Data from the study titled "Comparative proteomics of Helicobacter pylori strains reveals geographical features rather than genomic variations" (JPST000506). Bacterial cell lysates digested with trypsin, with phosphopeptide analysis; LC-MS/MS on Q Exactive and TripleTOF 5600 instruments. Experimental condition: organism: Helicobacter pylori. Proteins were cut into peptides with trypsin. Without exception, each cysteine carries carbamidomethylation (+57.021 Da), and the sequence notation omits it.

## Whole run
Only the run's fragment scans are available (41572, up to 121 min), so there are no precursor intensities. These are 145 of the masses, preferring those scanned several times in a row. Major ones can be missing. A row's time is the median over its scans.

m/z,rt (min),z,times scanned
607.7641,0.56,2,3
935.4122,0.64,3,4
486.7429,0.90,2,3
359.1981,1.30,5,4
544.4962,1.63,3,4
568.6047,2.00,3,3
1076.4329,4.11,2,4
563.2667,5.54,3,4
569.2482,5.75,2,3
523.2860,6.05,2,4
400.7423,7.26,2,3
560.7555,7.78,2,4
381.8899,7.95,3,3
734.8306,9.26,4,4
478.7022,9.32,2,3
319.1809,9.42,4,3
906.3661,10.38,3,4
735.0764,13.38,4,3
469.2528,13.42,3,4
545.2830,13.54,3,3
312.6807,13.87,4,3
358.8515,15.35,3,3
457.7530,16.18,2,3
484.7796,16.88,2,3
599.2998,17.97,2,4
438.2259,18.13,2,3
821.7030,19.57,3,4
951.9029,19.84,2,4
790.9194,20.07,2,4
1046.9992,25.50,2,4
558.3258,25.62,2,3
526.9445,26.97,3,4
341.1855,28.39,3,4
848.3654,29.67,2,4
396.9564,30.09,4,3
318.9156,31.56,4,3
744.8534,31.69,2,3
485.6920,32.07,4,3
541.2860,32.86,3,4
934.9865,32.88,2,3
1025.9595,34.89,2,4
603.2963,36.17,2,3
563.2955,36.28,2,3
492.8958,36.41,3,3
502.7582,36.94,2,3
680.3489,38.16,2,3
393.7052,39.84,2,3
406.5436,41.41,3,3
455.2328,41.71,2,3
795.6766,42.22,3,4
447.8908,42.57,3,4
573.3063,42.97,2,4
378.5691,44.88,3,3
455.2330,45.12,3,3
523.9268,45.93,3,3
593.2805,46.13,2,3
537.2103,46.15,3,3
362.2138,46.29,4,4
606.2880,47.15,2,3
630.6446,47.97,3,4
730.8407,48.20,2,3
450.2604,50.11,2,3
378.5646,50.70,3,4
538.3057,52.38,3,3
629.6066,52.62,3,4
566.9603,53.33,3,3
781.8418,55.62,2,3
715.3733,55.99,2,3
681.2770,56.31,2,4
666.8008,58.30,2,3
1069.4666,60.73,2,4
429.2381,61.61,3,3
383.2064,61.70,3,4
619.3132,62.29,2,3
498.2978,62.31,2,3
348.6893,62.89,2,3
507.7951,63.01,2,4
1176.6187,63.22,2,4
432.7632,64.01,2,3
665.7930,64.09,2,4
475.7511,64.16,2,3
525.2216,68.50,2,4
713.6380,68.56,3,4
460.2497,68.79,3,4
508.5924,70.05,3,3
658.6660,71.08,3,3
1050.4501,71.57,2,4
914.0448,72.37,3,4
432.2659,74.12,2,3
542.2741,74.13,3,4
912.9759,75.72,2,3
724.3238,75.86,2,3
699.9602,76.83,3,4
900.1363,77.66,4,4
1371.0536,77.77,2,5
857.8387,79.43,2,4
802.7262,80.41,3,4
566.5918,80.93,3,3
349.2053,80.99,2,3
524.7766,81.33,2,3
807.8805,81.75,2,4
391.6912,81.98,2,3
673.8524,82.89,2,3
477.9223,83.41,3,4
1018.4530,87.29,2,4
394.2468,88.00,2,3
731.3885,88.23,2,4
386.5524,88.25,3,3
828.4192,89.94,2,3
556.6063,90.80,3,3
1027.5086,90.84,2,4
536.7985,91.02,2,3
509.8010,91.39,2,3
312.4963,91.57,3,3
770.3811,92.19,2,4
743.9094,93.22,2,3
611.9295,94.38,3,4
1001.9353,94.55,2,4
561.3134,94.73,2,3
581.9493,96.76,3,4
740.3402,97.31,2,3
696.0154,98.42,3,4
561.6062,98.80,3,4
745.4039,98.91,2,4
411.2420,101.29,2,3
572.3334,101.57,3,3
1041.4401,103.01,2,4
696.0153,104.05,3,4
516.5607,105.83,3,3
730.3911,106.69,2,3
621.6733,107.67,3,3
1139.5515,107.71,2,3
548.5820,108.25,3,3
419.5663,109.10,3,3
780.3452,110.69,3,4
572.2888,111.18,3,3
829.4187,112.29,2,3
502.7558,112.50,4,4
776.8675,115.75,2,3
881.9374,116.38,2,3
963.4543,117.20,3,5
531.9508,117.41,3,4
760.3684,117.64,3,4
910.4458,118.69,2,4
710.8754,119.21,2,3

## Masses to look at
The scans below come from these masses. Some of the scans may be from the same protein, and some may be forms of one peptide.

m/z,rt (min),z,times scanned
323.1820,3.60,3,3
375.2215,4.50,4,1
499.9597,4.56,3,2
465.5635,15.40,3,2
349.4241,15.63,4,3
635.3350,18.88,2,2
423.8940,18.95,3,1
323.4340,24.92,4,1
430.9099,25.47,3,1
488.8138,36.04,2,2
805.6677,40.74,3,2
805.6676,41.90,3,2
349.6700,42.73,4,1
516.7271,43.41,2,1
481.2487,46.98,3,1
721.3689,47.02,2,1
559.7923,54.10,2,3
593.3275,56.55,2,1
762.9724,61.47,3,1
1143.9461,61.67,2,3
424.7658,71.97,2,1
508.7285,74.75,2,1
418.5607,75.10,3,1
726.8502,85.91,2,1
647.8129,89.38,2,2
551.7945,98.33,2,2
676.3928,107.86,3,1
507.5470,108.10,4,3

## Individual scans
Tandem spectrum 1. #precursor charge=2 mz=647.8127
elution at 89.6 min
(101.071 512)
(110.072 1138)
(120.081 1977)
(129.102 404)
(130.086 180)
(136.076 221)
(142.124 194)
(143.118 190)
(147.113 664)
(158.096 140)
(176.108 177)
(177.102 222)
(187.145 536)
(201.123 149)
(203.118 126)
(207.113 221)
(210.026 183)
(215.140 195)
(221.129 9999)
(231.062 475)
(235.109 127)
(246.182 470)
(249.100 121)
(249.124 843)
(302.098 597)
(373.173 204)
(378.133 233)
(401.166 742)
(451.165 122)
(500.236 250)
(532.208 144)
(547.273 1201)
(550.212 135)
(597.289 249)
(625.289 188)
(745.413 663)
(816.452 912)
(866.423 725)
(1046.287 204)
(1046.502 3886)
Likeliest peptide: TFN[Deamidated]DAVVGDEVK [98%]
Fragment ions:
- 120.081: imm F
- 129.102: y1-H2O
- 130.086: y1-NH3
- 147.113: y1
- 221.129: a2
- 231.062: internal N[Deamidated]D
- 246.182: y2
- 249.124: b2
- 302.098: internal N[Deamidated]DA
- 378.133: internal FN[Deamidated]D
- 401.166: internal N[Deamidated]DAV
- 532.208: b5-H2O
- 547.273: y5
- 550.212: b5
- 597.289: y11(2+)
- 745.413: y7
- 816.452: y8
- 1046.502: y10

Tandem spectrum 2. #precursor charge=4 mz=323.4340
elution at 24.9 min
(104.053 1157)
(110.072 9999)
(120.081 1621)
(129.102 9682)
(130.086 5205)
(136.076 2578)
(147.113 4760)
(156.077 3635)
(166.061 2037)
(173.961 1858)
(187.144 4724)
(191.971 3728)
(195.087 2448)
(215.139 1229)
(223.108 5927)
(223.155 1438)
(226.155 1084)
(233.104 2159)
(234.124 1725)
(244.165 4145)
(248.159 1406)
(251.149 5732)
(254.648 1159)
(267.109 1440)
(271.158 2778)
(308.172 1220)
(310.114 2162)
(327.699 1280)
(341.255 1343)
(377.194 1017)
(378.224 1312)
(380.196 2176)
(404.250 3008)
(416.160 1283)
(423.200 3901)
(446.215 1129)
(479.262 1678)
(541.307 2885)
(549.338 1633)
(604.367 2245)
Likeliest peptide: IHGDLTLHGVTK [99%]
Fragment ions:
- 110.072: imm H
- 129.102: y1-H2O
- 130.086: y1-NH3
- 147.113: y1
- 187.144: internal LT-CO
- 195.087: internal HG
- 215.139: internal LT
- 223.155: a2
- 248.159: y2
- 251.149: b2
- 271.158: y5(2+)
- 308.172: b3
- 310.114: internal HGD
- 327.699: y6(2+)
- 378.224: y7(2+)
- 404.250: y4
- 423.200: b4
- 541.307: y5

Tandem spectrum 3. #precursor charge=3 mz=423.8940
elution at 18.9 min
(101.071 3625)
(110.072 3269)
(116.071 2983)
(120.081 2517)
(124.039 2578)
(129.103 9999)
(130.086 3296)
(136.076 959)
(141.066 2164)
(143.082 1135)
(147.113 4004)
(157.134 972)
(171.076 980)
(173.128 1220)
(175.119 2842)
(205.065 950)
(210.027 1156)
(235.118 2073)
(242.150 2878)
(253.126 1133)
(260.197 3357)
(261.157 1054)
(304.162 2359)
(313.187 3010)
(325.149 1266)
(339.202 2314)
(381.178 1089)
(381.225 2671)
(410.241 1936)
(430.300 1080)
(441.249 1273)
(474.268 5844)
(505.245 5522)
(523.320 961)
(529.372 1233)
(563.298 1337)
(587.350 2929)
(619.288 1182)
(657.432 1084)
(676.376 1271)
Likeliest peptide: IQAPLQNPM[Oxidation]NK [99%]
Fragment ions:
- 101.071: imm Q
- 129.103: y1-H2O
- 130.086: y1-NH3
- 147.113: y1
- 242.150: b2
- 253.126: y4(2+)
- 261.157: y2
- 313.187: b3
- 339.202: internal PLQ
- 410.241: b4
- 441.249: y4-CH4SO
- 505.245: y4
- 523.320: b5
- 619.288: y5

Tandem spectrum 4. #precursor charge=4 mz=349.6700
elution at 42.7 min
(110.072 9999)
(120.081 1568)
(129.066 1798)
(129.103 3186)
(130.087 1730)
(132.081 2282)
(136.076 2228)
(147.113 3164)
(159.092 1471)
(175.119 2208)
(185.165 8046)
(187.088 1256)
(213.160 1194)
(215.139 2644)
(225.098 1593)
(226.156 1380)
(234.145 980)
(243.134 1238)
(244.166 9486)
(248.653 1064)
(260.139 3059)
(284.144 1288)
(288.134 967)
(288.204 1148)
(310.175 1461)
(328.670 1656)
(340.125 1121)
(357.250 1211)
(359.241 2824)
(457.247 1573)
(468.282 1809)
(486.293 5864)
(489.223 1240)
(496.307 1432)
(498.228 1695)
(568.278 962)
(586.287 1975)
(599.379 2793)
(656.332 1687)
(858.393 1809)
Likeliest peptide: ITWHSN[Deamidated]CHALR [95%]
Fragment ions:
- 110.072: imm H
- 159.092: imm W
- 175.119: y1
- 215.139: b2
- 248.653: y4(2+)
- 288.204: y2
- 328.670: y5(2+)
- 340.125: internal HSN[Deamidated]
- 359.241: y3
- 489.223: y8-H2O(2+)
- 496.307: y4
- 498.228: y8(2+)
- 656.332: y5
- 858.393: y7

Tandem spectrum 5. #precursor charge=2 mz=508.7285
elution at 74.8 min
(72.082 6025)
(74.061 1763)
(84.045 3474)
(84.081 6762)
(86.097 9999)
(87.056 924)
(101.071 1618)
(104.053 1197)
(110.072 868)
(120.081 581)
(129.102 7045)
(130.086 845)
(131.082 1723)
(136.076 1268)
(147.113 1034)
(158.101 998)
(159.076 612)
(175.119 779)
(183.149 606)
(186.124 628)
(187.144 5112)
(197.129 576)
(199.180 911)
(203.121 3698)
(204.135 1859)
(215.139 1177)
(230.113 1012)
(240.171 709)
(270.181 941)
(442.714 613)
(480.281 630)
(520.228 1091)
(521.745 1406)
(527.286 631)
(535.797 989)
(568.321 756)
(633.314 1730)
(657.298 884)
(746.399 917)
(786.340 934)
Likeliest peptide: MVEFYGDR [90%]
Fragment ions:
- 72.082: imm V
- 84.045: imm E-H2O
- 104.053: imm M
- 120.081: imm F
- 136.076: imm Y
- 175.119: y1
- 203.121: a2
- 657.298: y5
- 786.340: y6
Further peaks fit a co-eluting peptide: GVILINCAR [z=2] - b3 270.181, y4 520.228, y5 633.314, y6 746.399

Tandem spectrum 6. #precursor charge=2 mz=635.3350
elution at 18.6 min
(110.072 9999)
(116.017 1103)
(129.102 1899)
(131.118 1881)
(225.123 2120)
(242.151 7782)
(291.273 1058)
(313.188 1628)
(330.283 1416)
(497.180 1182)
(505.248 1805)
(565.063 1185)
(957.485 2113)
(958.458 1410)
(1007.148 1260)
The same neutral mass as scan 3, in a different charge state and at about the same time. The peaks in common include that scan's b2, b3 and y4.
Likeliest peptide: IQAPLQNPM[Oxidation]NK [90%]
Fragment ions:
- 129.102: y1-H2O
- 225.123: b2-NH3
- 242.151: b2
- 313.188: b3
- 505.248: y4
- 957.485: y8

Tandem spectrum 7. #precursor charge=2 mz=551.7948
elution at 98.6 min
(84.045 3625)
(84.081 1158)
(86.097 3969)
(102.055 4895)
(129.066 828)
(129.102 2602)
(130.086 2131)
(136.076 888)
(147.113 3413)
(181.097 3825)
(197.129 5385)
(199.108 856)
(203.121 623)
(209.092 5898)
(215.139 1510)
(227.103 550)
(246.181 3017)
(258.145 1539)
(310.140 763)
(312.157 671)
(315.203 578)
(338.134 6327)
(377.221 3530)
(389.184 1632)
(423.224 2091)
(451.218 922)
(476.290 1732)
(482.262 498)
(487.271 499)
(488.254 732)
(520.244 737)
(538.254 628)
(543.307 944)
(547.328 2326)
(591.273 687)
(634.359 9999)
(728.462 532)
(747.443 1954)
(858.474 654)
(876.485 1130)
Likeliest peptide: EPEISAVMVK [99%]
Fragment ions:
- 84.045: imm E-H2O
- 84.081: imm K-NH3
- 86.097: imm L/I
- 102.055: a1
- 129.102: y1-H2O
- 130.086: y1-NH3
- 147.113: y1
- 199.108: a2
- 209.092: b2-H2O
- 227.103: b2
- 246.181: y2
- 258.145: internal SAV
- 338.134: b3-H2O
- 377.221: y3
- 389.184: internal SAVM
- 451.218: b4-H2O
- 476.290: y4
- 487.271: y9(2+)
- 538.254: b5-H2O
- 547.328: y5
- 634.359: y6
- 747.443: y7
- 858.474: y8-H2O
- 876.485: y8

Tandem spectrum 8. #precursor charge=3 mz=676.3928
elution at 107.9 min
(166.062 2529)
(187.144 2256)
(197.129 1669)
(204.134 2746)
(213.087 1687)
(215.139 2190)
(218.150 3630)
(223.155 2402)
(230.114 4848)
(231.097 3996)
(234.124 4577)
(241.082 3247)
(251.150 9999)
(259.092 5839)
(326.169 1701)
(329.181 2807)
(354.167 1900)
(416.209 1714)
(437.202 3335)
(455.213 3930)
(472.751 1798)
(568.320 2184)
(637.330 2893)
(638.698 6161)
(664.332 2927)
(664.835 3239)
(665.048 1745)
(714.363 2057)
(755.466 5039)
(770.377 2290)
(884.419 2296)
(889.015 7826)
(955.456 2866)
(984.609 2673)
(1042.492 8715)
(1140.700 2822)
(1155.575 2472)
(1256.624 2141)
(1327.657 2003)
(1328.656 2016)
Against scan 2, this peptide measures about 736.45 Da heavier. The peaks in common include scan 2's b2. Moved by the same mass: scan 2's y2 to 984.609 (y9 here), y4 to 1140.700 (y11 here).
Likeliest peptide: IHGDLTLHGVTKPVVLEAK [90%]
Fragment ions:
- 218.150: y2
- 223.155: a2
- 251.150: b2
- 329.181: y3-H2O
- 472.751: b9(2+)
- 637.330: b6
- 638.698: y18(3+)
- 755.466: y7
- 889.015: y17(2+)
- 984.609: y9
- 1140.700: y11
Further peaks fit a co-eluting peptide: EEITQVATISANSDHNIGK [z=3] - y2 204.134, b2 259.092, y5 568.320, y7 770.377, y8 884.419, y9 955.456, y10 1042.492, y11 1155.575, y12 1256.624, y13 1327.657

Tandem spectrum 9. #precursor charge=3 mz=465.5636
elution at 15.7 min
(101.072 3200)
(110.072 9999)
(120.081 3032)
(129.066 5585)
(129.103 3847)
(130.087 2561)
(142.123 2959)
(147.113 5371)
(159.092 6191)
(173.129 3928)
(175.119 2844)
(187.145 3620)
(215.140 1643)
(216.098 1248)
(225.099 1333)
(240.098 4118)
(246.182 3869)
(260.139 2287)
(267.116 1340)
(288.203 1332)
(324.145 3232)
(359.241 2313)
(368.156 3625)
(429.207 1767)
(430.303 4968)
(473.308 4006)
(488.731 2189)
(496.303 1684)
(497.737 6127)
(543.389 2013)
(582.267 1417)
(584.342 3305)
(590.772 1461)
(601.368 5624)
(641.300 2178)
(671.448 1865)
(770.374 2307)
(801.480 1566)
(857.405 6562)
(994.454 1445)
Against scan 4, the neutral mass is about 0.98 Da lighter. The peaks in common include that scan's b2, y1, y2, y3 and y4. Moved by the same mass, divided by the ion's charge: that scan's y7 to 857.405, y8(2+) to 497.737.
Likeliest peptide: ITWHSNCHALR [99%]
Fragment ions:
- 110.072: imm H
- 159.092: imm W
- 175.119: y1
- 187.145: a2
- 215.140: b2
- 225.099: internal HS
- 288.203: y2
- 324.145: internal WH
- 359.241: y3
- 429.207: y7(2+)
- 488.731: y8-H2O(2+)
- 496.303: y4
- 497.737: y8(2+)
- 582.267: y9-NH3(2+)
- 590.772: y9(2+)
- 641.300: y10(2+)
- 770.374: y6
- 857.405: y7

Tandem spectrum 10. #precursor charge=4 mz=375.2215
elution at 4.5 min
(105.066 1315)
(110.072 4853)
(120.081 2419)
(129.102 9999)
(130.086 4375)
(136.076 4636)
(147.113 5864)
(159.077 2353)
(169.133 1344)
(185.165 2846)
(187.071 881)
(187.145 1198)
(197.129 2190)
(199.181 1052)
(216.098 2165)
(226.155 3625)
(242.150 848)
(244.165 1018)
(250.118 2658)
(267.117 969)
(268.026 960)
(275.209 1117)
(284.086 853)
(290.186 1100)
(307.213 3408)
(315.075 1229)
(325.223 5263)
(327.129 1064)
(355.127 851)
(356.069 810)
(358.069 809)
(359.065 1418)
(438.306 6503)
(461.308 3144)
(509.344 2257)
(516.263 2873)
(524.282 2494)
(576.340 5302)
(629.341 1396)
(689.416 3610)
Likeliest peptide: KPVIANGEIDSVKK [99%]
Fragment ions:
- 105.066: b2-NH3(2+)
- 129.102: y1-H2O
- 130.086: y1-NH3
- 147.113: y1
- 159.077: internal GE-CO
- 169.133: internal PV-CO
- 187.071: internal GE
- 197.129: internal PV
- 226.155: b2
- 275.209: y2
- 307.213: b3-H2O
- 325.223: b3
- 438.306: b4
- 461.308: y4
- 509.344: b5
- 576.340: y5
- 689.416: y6

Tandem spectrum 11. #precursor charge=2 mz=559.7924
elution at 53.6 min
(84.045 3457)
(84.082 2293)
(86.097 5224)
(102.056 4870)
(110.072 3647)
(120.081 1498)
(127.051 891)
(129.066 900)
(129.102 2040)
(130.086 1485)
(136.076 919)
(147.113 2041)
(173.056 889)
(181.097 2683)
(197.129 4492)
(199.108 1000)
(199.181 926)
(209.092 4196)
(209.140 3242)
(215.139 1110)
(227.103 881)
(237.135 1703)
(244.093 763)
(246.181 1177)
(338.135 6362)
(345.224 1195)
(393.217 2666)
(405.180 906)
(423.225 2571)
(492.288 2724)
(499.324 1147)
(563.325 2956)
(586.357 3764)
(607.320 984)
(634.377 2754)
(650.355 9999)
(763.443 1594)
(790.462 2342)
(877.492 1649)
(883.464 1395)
Compared with scan 7, the neutral mass is about 16.00 Da heavier. Shared peaks include that scan's b2, y1 and y2. Moved by the same mass: scan 7's y3 to 393.217, y4 to 492.288, y5 to 563.325, y6 to 650.355, y7 to 763.443.
Likeliest peptide: EPEISAVM[Oxidation]VK [99%]
Fragment ions:
- 84.045: imm E-H2O
- 84.082: imm K-NH3
- 86.097: imm L/I
- 102.056: a1
- 129.102: y1-H2O
- 130.086: y1-NH3
- 147.113: y1
- 199.108: a2
- 209.092: b2-H2O
- 227.103: b2
- 246.181: y2
- 338.135: b3-H2O
- 393.217: y3
- 405.180: internal SAVM[Oxidation]
- 492.288: y4
- 499.324: y5-CH4SO
- 563.325: y5
- 586.357: y6-CH4SO
- 650.355: y6
- 763.443: y7

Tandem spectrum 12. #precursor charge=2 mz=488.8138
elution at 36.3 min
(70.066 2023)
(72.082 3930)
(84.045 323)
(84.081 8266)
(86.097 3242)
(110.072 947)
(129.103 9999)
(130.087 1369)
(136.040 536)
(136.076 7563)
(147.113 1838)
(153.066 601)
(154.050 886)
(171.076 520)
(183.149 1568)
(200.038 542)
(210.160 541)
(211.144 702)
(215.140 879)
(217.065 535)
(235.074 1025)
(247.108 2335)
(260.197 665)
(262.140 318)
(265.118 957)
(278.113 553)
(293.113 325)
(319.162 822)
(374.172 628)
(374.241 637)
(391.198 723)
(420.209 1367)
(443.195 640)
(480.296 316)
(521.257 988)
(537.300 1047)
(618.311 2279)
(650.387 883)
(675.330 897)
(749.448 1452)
Likeliest peptide: KVVLYNIK [99%]
Fragment ions:
- 72.082: imm V
- 84.081: imm K-NH3
- 86.097: imm L/I
- 129.103: y1-H2O
- 130.087: y1-NH3
- 136.076: imm Y
- 147.113: y1
- 210.160: b2-H2O
- 211.144: b2-NH3
- 260.197: y2
- 374.241: y3
- 391.198: internal LYN
- 480.296: precursor-NH3(2+)
- 537.300: y4
- 650.387: y5
- 749.448: y6
Further peaks fit a co-eluting peptide: EYVSM[Oxidation]YGPTTGDK [z=3] - y2 262.140, b2 293.113, y3 319.162, y4 420.209, y5 521.257, y6 618.311, y7 675.330

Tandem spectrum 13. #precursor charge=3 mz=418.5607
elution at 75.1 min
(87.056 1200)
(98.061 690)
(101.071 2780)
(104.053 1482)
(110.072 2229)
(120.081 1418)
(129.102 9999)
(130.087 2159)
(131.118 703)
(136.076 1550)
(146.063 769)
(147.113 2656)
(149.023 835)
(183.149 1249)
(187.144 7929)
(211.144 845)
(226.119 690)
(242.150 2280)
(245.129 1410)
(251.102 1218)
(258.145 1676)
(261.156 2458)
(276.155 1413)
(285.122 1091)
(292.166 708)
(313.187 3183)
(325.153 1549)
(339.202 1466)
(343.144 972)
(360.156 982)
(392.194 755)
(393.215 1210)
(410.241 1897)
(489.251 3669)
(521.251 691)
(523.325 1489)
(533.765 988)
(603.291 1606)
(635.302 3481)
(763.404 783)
Relative to scan 6, the neutral mass is about 16.00 Da lighter. Recurring here: scan 6's b2 and b3. Moved by the same mass: scan 6's y4 to 489.251.
Likeliest peptide: IQAPLQNPMNK [99%]
Fragment ions:
- 87.056: imm N
- 101.071: imm Q
- 104.053: imm M
- 129.102: y1-H2O
- 130.087: y1-NH3
- 147.113: y1
- 242.150: b2
- 245.129: y4(2+)
- 261.156: y2
- 313.187: b3
- 339.202: internal PLQ
- 343.144: internal NPM
- 392.194: y3
- 393.215: b4-NH3
- 410.241: b4
- 489.251: y4
- 523.325: b5
- 603.291: y5

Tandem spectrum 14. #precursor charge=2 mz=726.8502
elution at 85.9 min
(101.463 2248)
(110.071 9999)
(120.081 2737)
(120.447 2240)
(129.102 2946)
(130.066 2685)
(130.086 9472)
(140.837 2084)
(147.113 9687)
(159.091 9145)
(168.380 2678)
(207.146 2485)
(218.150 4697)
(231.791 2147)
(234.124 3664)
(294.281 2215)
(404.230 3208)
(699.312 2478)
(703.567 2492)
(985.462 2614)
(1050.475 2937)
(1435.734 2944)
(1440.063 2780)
Likeliest peptide: no confident match

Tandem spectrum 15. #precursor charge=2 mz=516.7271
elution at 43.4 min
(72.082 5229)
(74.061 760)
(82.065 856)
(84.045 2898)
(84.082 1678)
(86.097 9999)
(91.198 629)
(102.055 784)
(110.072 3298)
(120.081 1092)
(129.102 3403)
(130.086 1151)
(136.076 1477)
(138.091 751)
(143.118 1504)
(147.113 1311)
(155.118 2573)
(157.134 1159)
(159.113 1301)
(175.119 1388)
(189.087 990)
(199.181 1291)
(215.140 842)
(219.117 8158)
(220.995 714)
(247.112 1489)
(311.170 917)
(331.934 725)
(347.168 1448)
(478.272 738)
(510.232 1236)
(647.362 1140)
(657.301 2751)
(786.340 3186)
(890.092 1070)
Against scan 5, the neutral mass is about 16.00 Da heavier. Shared peaks include that scan's y1, y5 and y6.
Likeliest peptide: M[Oxidation]VEFYGDR [99%]
Fragment ions:
- 72.082: imm V
- 84.045: imm E-H2O
- 102.055: imm E
- 120.081: imm F
- 136.076: imm Y
- 175.119: y1
- 219.117: a2
- 247.112: b2
- 347.168: y3
- 510.232: y4
- 657.301: y5
- 786.340: y6

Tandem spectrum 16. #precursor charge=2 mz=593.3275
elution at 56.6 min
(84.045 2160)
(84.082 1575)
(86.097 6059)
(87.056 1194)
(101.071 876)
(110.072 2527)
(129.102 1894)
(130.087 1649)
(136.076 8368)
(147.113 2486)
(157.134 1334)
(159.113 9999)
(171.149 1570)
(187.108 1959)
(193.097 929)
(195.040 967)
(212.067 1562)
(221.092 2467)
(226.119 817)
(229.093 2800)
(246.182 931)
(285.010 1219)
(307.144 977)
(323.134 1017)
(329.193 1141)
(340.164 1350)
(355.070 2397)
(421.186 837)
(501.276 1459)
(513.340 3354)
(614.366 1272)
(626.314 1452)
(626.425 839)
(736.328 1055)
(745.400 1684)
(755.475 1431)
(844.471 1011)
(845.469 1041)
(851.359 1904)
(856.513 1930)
Likeliest peptide: NNTTELPAVVK [99%]
Fragment ions:
- 84.045: imm E-H2O
- 84.082: imm K-NH3
- 86.097: imm L/I
- 87.056: a1
- 129.102: y1-H2O
- 130.087: y1-NH3
- 147.113: y1
- 212.067: b2-NH3
- 229.093: b2
- 246.182: y2
- 513.340: y5
- 626.425: y6
- 755.475: y7
- 856.513: y8
Further peaks fit a co-eluting peptide: NPQVMIATPGR [z=2] - y3 329.193, b3 340.164, y5 501.276, y6 614.366, y7 745.400, y8 844.471

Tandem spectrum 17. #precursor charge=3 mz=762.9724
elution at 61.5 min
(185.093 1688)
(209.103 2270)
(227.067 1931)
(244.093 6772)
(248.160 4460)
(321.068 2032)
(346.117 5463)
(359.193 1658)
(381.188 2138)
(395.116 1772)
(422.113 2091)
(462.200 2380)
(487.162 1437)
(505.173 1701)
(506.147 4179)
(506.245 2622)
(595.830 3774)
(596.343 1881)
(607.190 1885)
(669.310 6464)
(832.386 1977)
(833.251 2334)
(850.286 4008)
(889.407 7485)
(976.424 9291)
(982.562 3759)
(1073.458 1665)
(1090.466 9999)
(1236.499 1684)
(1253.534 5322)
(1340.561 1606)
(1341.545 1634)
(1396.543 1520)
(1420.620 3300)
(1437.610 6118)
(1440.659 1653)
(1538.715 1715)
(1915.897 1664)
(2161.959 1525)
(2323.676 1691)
Likeliest peptide: DQTCCGQPSYNSGYYEETK [99%]
Fragment ions:
- 185.093: internal PS
- 227.067: b2-NH3
- 244.093: b2
- 248.160: y2
- 321.068: internal CC
- 346.117: internal CGQ
- 359.193: y3-H2O
- 422.113: internal TCC
- 462.200: internal PSYN
- 487.162: b4-H2O
- 505.173: b4
- 506.147: internal CCGQ
- 506.245: y4
- 669.310: y5
- 832.386: y6
- 833.251: b7-NH3
- 850.286: b7
- 889.407: y7
- 976.424: y8
- 1073.458: y9-NH3
- 1090.466: y9
- 1236.499: y10-NH3
- 1253.534: y10
- 1340.561: y11
- 1437.610: y12

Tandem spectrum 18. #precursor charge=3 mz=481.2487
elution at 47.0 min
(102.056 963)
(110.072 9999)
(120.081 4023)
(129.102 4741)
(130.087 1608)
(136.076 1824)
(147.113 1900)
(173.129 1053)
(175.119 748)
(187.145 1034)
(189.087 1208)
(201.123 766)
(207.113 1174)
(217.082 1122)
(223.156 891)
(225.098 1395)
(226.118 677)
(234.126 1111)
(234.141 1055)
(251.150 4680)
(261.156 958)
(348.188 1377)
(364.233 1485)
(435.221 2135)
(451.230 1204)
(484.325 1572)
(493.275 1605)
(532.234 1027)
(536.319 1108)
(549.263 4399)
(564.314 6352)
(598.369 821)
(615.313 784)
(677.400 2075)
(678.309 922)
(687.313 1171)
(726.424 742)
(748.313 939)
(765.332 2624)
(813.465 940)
Likeliest peptide: LHIEALSENSSNK [99%]
Fragment ions:
- 102.056: imm E
- 110.072: imm H
- 129.102: y1-H2O
- 130.087: y1-NH3
- 147.113: y1
- 173.129: internal LS-CO
- 189.087: internal SE-CO
- 201.123: internal LS
- 217.082: internal SE
- 223.156: a2
- 251.150: b2
- 261.156: y2
- 348.188: y3
- 364.233: b3
- 435.221: y4
- 451.230: internal HIEA
- 493.275: b4
- 532.234: y5-NH3
- 536.319: a5
- 549.263: y5
- 564.314: b5
- 677.400: b6
- 678.309: y6
- 748.313: y7-NH3
- 765.332: y7

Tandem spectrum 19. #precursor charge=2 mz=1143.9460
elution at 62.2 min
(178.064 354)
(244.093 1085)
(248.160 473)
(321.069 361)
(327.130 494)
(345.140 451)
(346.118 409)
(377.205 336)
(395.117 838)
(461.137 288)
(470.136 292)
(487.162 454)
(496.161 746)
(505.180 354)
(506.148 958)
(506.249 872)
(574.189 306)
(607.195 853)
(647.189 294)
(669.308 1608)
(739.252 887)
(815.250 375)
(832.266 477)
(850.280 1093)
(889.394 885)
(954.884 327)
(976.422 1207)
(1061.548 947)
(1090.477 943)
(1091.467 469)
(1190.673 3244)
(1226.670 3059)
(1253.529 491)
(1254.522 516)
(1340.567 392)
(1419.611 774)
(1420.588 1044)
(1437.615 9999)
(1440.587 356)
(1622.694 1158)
Same neutral mass as scan 17, at another charge. Recurring here: scan 17's y4, y5, y7, y8, y9, y10, y11 and y12.
Likeliest peptide: DQTCCGQPSYNSGYYEETK [99%]
Fragment ions:
- 244.093: b2
- 248.160: y2
- 321.069: internal CC
- 327.130: b3-H2O
- 345.140: b3
- 346.118: internal CGQ
- 377.205: y3
- 487.162: b4-H2O
- 506.148: internal CCGQ
- 506.249: y4
- 647.189: b5-H2O
- 669.308: y5
- 832.266: b7-H2O
- 850.280: b7
- 889.394: y7
- 976.422: y8
- 1090.477: y9
- 1253.529: y10
- 1254.522: y10+i
- 1340.567: y11
- 1419.611: y12-H2O
- 1420.588: y12-NH3
- 1437.615: y12
- 1622.694: y14

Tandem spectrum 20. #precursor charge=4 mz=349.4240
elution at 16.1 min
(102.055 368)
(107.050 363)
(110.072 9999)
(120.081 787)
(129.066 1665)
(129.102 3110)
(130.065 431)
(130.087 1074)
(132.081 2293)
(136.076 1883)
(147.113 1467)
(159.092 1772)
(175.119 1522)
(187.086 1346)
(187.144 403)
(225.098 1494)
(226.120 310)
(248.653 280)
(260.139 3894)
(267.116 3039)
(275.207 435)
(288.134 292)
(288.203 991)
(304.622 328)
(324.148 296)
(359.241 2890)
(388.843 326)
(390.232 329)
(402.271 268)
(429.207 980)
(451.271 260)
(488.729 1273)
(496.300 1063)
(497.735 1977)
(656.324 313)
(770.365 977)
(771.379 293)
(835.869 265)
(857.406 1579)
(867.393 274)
The same neutral mass as scan 9, in a different charge state and at about the same time. Recurring here: that scan's y1, y2, y3, y4, y7, y7(2+) and y8(2+).
Likeliest peptide: ITWHSNCHALR [99%]
Fragment ions:
- 110.072: imm H
- 159.092: imm W
- 175.119: y1
- 187.144: a2
- 225.098: internal HS
- 248.653: y4(2+)
- 260.139: internal TW-CO
- 288.134: internal TW
- 288.203: y2
- 324.148: internal WH
- 359.241: y3
- 429.207: y7(2+)
- 488.729: y8-H2O(2+)
- 496.300: y4
- 497.735: y8(2+)
- 656.324: y5
- 857.406: y7

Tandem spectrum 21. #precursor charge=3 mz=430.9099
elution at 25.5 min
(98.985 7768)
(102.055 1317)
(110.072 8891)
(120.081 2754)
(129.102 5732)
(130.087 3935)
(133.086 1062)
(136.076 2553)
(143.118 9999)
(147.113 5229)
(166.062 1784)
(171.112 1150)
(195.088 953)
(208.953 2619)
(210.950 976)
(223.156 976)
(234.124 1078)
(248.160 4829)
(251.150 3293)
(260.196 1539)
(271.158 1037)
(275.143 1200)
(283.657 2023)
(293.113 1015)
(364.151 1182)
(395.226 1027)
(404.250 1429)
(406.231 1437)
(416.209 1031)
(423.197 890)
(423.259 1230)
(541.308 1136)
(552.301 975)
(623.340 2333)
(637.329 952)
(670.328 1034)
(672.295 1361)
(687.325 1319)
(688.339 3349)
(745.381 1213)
The same neutral mass as scan 2, in a different charge state. Shared peaks include that scan's b2, b4, y1, y2, y4, y5 and y5(2+).
Likeliest peptide: IHGDLTLHGVTK [99%]
Fragment ions:
- 110.072: imm H
- 129.102: y1-H2O
- 130.087: y1-NH3
- 147.113: y1
- 223.156: a2
- 248.160: y2
- 251.150: b2
- 271.158: y5(2+)
- 404.250: y4
- 423.197: b4
- 541.308: y5
- 637.329: b6

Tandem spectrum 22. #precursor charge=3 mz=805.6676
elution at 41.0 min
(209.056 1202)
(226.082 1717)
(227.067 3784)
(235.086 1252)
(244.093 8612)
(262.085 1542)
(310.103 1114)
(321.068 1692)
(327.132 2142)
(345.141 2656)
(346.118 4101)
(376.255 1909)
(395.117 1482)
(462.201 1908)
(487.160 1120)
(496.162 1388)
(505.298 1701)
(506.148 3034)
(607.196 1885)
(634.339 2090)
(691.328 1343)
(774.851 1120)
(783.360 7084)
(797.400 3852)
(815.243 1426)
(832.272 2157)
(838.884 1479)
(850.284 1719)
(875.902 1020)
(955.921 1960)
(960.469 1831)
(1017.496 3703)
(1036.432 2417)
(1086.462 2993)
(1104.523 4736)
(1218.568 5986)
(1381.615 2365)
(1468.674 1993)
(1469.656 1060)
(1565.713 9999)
Against scan 17, the neutral mass is about 128.09 Da heavier. Recurring here: scan 17's b2 and b7. Moved by the same mass: that scan's y2 to 376.255 (y3 here), y4 to 634.339 (y5 here), y5 to 797.400 (y6 here), y6 to 960.469 (y7 here), y7 to 1017.496 (y8 here).
Likeliest peptide: DQTCCGQPSYNSGYYEETKK [99%]
Fragment ions:
- 226.082: b2-H2O
- 227.067: b2-NH3
- 244.093: b2
- 262.085: internal TC
- 321.068: internal CC
- 327.132: b3-H2O
- 345.141: b3
- 346.118: internal CGQ
- 376.255: y3
- 462.201: internal PSYN
- 487.160: b4-H2O
- 505.298: y4
- 506.148: internal CCGQ
- 634.339: y5
- 691.328: y11(2+)
- 774.851: y13-NH3(2+)
- 783.360: y13(2+)
- 797.400: y6
- 832.272: b7-H2O
- 838.884: y14-NH3(2+)
- 850.284: b7
- 875.902: y15(2+)
- 955.921: y16(2+)
- 960.469: y7
- 1017.496: y8
- 1086.462: y18(2+)
- 1104.523: y9
- 1218.568: y10
- 1381.615: y11
- 1468.674: y12
- 1565.713: y13

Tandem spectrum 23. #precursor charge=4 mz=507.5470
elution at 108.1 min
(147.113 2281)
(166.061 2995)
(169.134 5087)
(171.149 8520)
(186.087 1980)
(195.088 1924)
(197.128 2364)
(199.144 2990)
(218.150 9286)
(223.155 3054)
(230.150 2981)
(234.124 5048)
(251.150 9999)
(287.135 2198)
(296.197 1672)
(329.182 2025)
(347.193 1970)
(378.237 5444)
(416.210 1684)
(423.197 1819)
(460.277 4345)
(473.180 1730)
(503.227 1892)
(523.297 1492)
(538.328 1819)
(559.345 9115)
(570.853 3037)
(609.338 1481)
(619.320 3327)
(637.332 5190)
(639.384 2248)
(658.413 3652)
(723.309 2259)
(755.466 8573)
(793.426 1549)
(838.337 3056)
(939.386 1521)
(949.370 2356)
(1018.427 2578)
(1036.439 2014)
Same neutral mass as scan 8, at another charge and at about the same time. The peaks in common include that scan's b2, b6, y2 and y7.
Likeliest peptide: IHGDLTLHGVTKPVVLEAK [99%]
Fragment ions:
- 147.113: y1
- 169.134: internal PV-CO
- 171.149: internal VV-CO
- 195.088: internal HG
- 197.128: internal PV
- 199.144: internal VV
- 218.150: y2
- 223.155: a2
- 230.150: internal TK
- 251.150: b2
- 296.197: internal PVV
- 329.182: y3-H2O
- 347.193: y3
- 378.237: y7(2+)
- 423.197: b4
- 460.277: y4
- 538.328: internal PVVLE
- 559.345: y5
- 570.853: y11(2+)
- 609.338: a6
- 619.320: b6-H2O
- 637.332: b6
- 639.384: y12(2+)
- 658.413: y6
- 755.466: y7

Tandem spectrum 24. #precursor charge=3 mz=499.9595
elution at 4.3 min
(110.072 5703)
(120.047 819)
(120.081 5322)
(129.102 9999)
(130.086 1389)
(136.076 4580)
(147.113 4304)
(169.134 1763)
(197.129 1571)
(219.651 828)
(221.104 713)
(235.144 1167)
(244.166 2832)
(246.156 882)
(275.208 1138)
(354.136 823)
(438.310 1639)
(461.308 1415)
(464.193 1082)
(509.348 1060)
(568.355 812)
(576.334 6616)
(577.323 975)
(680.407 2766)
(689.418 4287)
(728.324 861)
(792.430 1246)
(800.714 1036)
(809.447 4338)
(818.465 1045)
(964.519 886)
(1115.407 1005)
Same neutral mass as scan 10, at another charge and at about the same time. Recurring here: scan 10's b4, b5, y1, y2, y4, y5 and y6.
Likeliest peptide: KPVIANGEIDSVKK [99%]
Fragment ions:
- 129.102: y1-H2O
- 130.086: y1-NH3
- 147.113: y1
- 169.134: internal PV-CO
- 197.129: internal PV
- 275.208: y2
- 438.310: b4
- 461.308: y4
- 509.348: b5
- 576.334: y5
- 680.407: b7
- 689.418: y6
- 792.430: b8-NH3
- 809.447: b8
- 818.465: y7

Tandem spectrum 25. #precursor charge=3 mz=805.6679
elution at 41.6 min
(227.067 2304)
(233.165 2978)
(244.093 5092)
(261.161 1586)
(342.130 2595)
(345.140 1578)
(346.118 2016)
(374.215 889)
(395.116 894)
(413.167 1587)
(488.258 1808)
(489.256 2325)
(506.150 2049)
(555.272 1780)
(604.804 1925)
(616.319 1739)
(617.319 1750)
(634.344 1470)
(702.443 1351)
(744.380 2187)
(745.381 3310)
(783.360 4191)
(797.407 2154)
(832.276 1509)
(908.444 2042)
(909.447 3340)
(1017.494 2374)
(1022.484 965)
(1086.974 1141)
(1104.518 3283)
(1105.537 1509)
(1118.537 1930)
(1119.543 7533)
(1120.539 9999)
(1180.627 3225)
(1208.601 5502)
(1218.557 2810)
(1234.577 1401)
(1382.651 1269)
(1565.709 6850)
Same precursor as scan 22. Shared peaks include scan 22's b3, y5, y6, y8, y9, y10, y13 and y13(2+).
Likeliest peptide: DQTCCGQPSYNSGYYEETKK [90%]
Fragment ions:
- 227.067: b2-NH3
- 244.093: b2
- 345.140: b3
- 346.118: internal CGQ
- 506.150: internal CCGQ
- 617.319: y5-NH3
- 634.344: y5
- 783.360: y13(2+)
- 797.407: y6
- 832.276: b7-H2O
- 1017.494: y8
- 1104.518: y9
- 1218.557: y10
- 1565.709: y13

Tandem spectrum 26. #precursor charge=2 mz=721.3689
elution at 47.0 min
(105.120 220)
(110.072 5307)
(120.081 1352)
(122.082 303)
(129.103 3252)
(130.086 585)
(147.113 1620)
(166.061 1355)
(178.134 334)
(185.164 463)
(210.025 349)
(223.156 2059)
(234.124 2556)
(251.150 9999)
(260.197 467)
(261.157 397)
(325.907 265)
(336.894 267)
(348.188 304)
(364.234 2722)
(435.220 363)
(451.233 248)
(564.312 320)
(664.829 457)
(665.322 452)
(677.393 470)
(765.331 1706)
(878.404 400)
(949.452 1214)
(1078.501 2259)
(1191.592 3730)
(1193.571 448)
Same neutral mass as scan 18, at another charge and at about the same time. Shared peaks include that scan's b3, b5, b6, y1, y2, y3, y4 and y7.
Likeliest peptide: LHIEALSENSSNK [99%]
Fragment ions:
- 110.072: imm H
- 129.103: y1-H2O
- 130.086: y1-NH3
- 147.113: y1
- 223.156: a2
- 251.150: b2
- 261.157: y2
- 348.188: y3
- 364.234: b3
- 435.220: y4
- 451.233: internal HIEA
- 564.312: b5
- 664.829: y12(2+)
- 677.393: b6
- 765.331: y7
- 878.404: y8
- 949.452: y9
- 1078.501: y10
- 1191.592: y11

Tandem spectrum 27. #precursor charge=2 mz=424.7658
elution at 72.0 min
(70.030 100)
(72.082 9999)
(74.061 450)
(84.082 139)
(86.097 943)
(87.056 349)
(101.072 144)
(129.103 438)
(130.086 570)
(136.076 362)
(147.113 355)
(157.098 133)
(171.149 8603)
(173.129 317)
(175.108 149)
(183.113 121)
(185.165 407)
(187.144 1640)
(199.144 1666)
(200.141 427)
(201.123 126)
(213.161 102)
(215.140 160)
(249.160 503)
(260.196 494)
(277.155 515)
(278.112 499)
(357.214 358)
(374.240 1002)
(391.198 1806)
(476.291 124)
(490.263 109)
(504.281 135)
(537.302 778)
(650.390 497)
Against scan 12, this peptide measures about 128.10 Da lighter. The peaks in common include scan 12's y1, y2, y3, y4 and y5.
Likeliest peptide: VVLYNIK [99%]
Fragment ions:
- 72.082: imm V
- 84.082: imm K-NH3
- 86.097: imm L/I
- 87.056: imm N
- 129.103: y1-H2O
- 130.086: y1-NH3
- 136.076: imm Y
- 147.113: y1
- 171.149: a2
- 185.165: internal VL-CO
- 199.144: b2
- 213.161: internal VL
- 249.160: internal LY-CO
- 260.196: y2
- 277.155: internal LY
- 278.112: internal YN
- 357.214: y3-NH3
- 374.240: y3
- 391.198: internal LYN
- 504.281: internal LYNI
- 537.302: y4
- 650.390: y5

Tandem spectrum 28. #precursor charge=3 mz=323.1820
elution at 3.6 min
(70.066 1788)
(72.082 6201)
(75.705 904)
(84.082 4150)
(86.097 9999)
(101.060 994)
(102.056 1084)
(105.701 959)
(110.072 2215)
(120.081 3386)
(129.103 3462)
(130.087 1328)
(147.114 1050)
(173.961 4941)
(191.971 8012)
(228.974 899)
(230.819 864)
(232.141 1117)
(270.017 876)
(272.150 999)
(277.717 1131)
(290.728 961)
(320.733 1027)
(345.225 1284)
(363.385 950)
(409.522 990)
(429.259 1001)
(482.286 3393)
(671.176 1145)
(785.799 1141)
Likeliest peptide: none found

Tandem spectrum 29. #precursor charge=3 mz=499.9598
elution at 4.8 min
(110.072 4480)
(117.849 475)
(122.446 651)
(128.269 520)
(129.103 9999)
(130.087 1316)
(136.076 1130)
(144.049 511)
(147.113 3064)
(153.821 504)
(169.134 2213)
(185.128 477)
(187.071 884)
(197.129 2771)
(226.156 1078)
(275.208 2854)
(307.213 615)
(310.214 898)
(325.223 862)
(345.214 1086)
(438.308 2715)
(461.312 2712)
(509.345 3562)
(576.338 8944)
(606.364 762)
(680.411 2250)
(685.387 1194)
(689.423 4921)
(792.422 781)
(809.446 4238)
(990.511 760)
Same neutral mass as scan 10, in a different charge state and at about the same time. Recurring here: that scan's b3, b4, b5, y1, y2, y4, y5 and y6.
Likeliest peptide: KPVIANGEIDSVKK [99%]
Fragment ions:
- 129.103: y1-H2O
- 130.087: y1-NH3
- 147.113: y1
- 169.134: internal PV-CO
- 185.128: internal IA
- 187.071: internal GE
- 197.129: internal PV
- 226.156: b2
- 275.208: y2
- 307.213: b3-H2O
- 310.214: internal PVI
- 325.223: b3
- 345.214: y6(2+)
- 438.308: b4
- 461.312: y4
- 509.345: b5
- 576.338: y5
- 606.364: b6-NH3
- 680.411: b7
- 685.387: y13(2+)
- 689.423: y6
- 792.422: b8-NH3
- 809.446: b8

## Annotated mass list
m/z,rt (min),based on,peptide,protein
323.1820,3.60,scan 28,unlabelled,-
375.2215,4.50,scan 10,KPVIANGEIDSVKK,dus
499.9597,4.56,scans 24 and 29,KPVIANGEIDSVKK,dus
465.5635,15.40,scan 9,ITWHSNCHALR,(Fe-S)-binding protein (A0AB37V004)
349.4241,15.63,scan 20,ITWHSNCHALR,(Fe-S)-binding protein (A0AB37V004)
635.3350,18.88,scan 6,IQAPLQNPM[Oxidation]NK,Polyisoprenoid-binding protein (A0A0J8GYW4)
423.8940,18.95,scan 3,IQAPLQNPM[Oxidation]NK,Polyisoprenoid-binding protein (A0A0J8GYW4)
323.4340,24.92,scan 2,IHGDLTLHGVTK,Polyisoprenoid-binding protein (A0A0J8GYW4)
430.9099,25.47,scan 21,IHGDLTLHGVTK,Polyisoprenoid-binding protein (A0A0J8GYW4)
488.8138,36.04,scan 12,KVVLYNIK,(Fe-S)-binding protein (A0AB37V004)
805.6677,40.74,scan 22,DQTCCGQPSYNSGYYEETKK,(Fe-S)-binding protein (A0AB37V004)
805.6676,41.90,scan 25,DQTCCGQPSYNSGYYEETKK,(Fe-S)-binding protein (A0AB37V004)
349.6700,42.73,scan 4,ITWHSN[Deamidated]CHALR,(Fe-S)-binding protein (A0AB37V004)
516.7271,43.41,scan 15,M[Oxidation]VEFYGDR,dus
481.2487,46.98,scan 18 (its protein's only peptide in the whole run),LHIEALSENSSNK,Cupin domain-containing protein (A0AAE7AP77) (rests on one peptide)
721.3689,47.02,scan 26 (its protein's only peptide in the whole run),LHIEALSENSSNK,Cupin domain-containing protein (A0AAE7AP77) (rests on one peptide)
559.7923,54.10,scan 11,EPEISAVM[Oxidation]VK,(Fe-S)-binding protein (A0AB37V004)
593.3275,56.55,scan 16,NNTTELPAVVK,dus
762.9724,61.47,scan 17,DQTCCGQPSYNSGYYEETK,(Fe-S)-binding protein (A0AB37V004)
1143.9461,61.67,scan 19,DQTCCGQPSYNSGYYEETK,(Fe-S)-binding protein (A0AB37V004)
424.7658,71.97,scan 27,VVLYNIK,(Fe-S)-binding protein (A0AB37V004)
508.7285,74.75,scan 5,MVEFYGDR,dus
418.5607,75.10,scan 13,IQAPLQNPMNK,Polyisoprenoid-binding protein (A0A0J8GYW4)
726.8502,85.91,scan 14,unlabelled,-
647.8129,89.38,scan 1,TFN[Deamidated]DAVVGDEVK,Polyisoprenoid-binding protein (A0A0J8GYW4)
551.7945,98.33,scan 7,EPEISAVMVK,(Fe-S)-binding protein (A0AB37V004)
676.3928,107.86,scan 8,IHGDLTLHGVTKPVVLEAK,Polyisoprenoid-binding protein (A0A0J8GYW4)
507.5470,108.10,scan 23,IHGDLTLHGVTKPVVLEAK,Polyisoprenoid-binding protein (A0A0J8GYW4)

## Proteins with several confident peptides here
- Scans 1, 2, 3, 6, 8, 13, 21 and 23: 4 peptides of Polyisoprenoid-binding protein (HK440_07125, A0A0J8GYW4). These scans cover residues 110-139 and 161-172 of its 182 residues.
- Scans 4, 7, 9, 11, 12, 17, 19, 20, 22, 25 and 27: 6 peptides of (Fe-S)-binding protein (EC547_03730, A0AB37V004). These scans cover residues 38-64, 132-142 and 182-191 of its 242 residues.
- Scans 5, 10, 15, 16, 24 and 29: 3 peptides of Probable tRNA-dihydrouridine synthase (dus, Q9ZLB6). These scans cover residues 193-206, 237-247 and 258-265 of its 328 residues.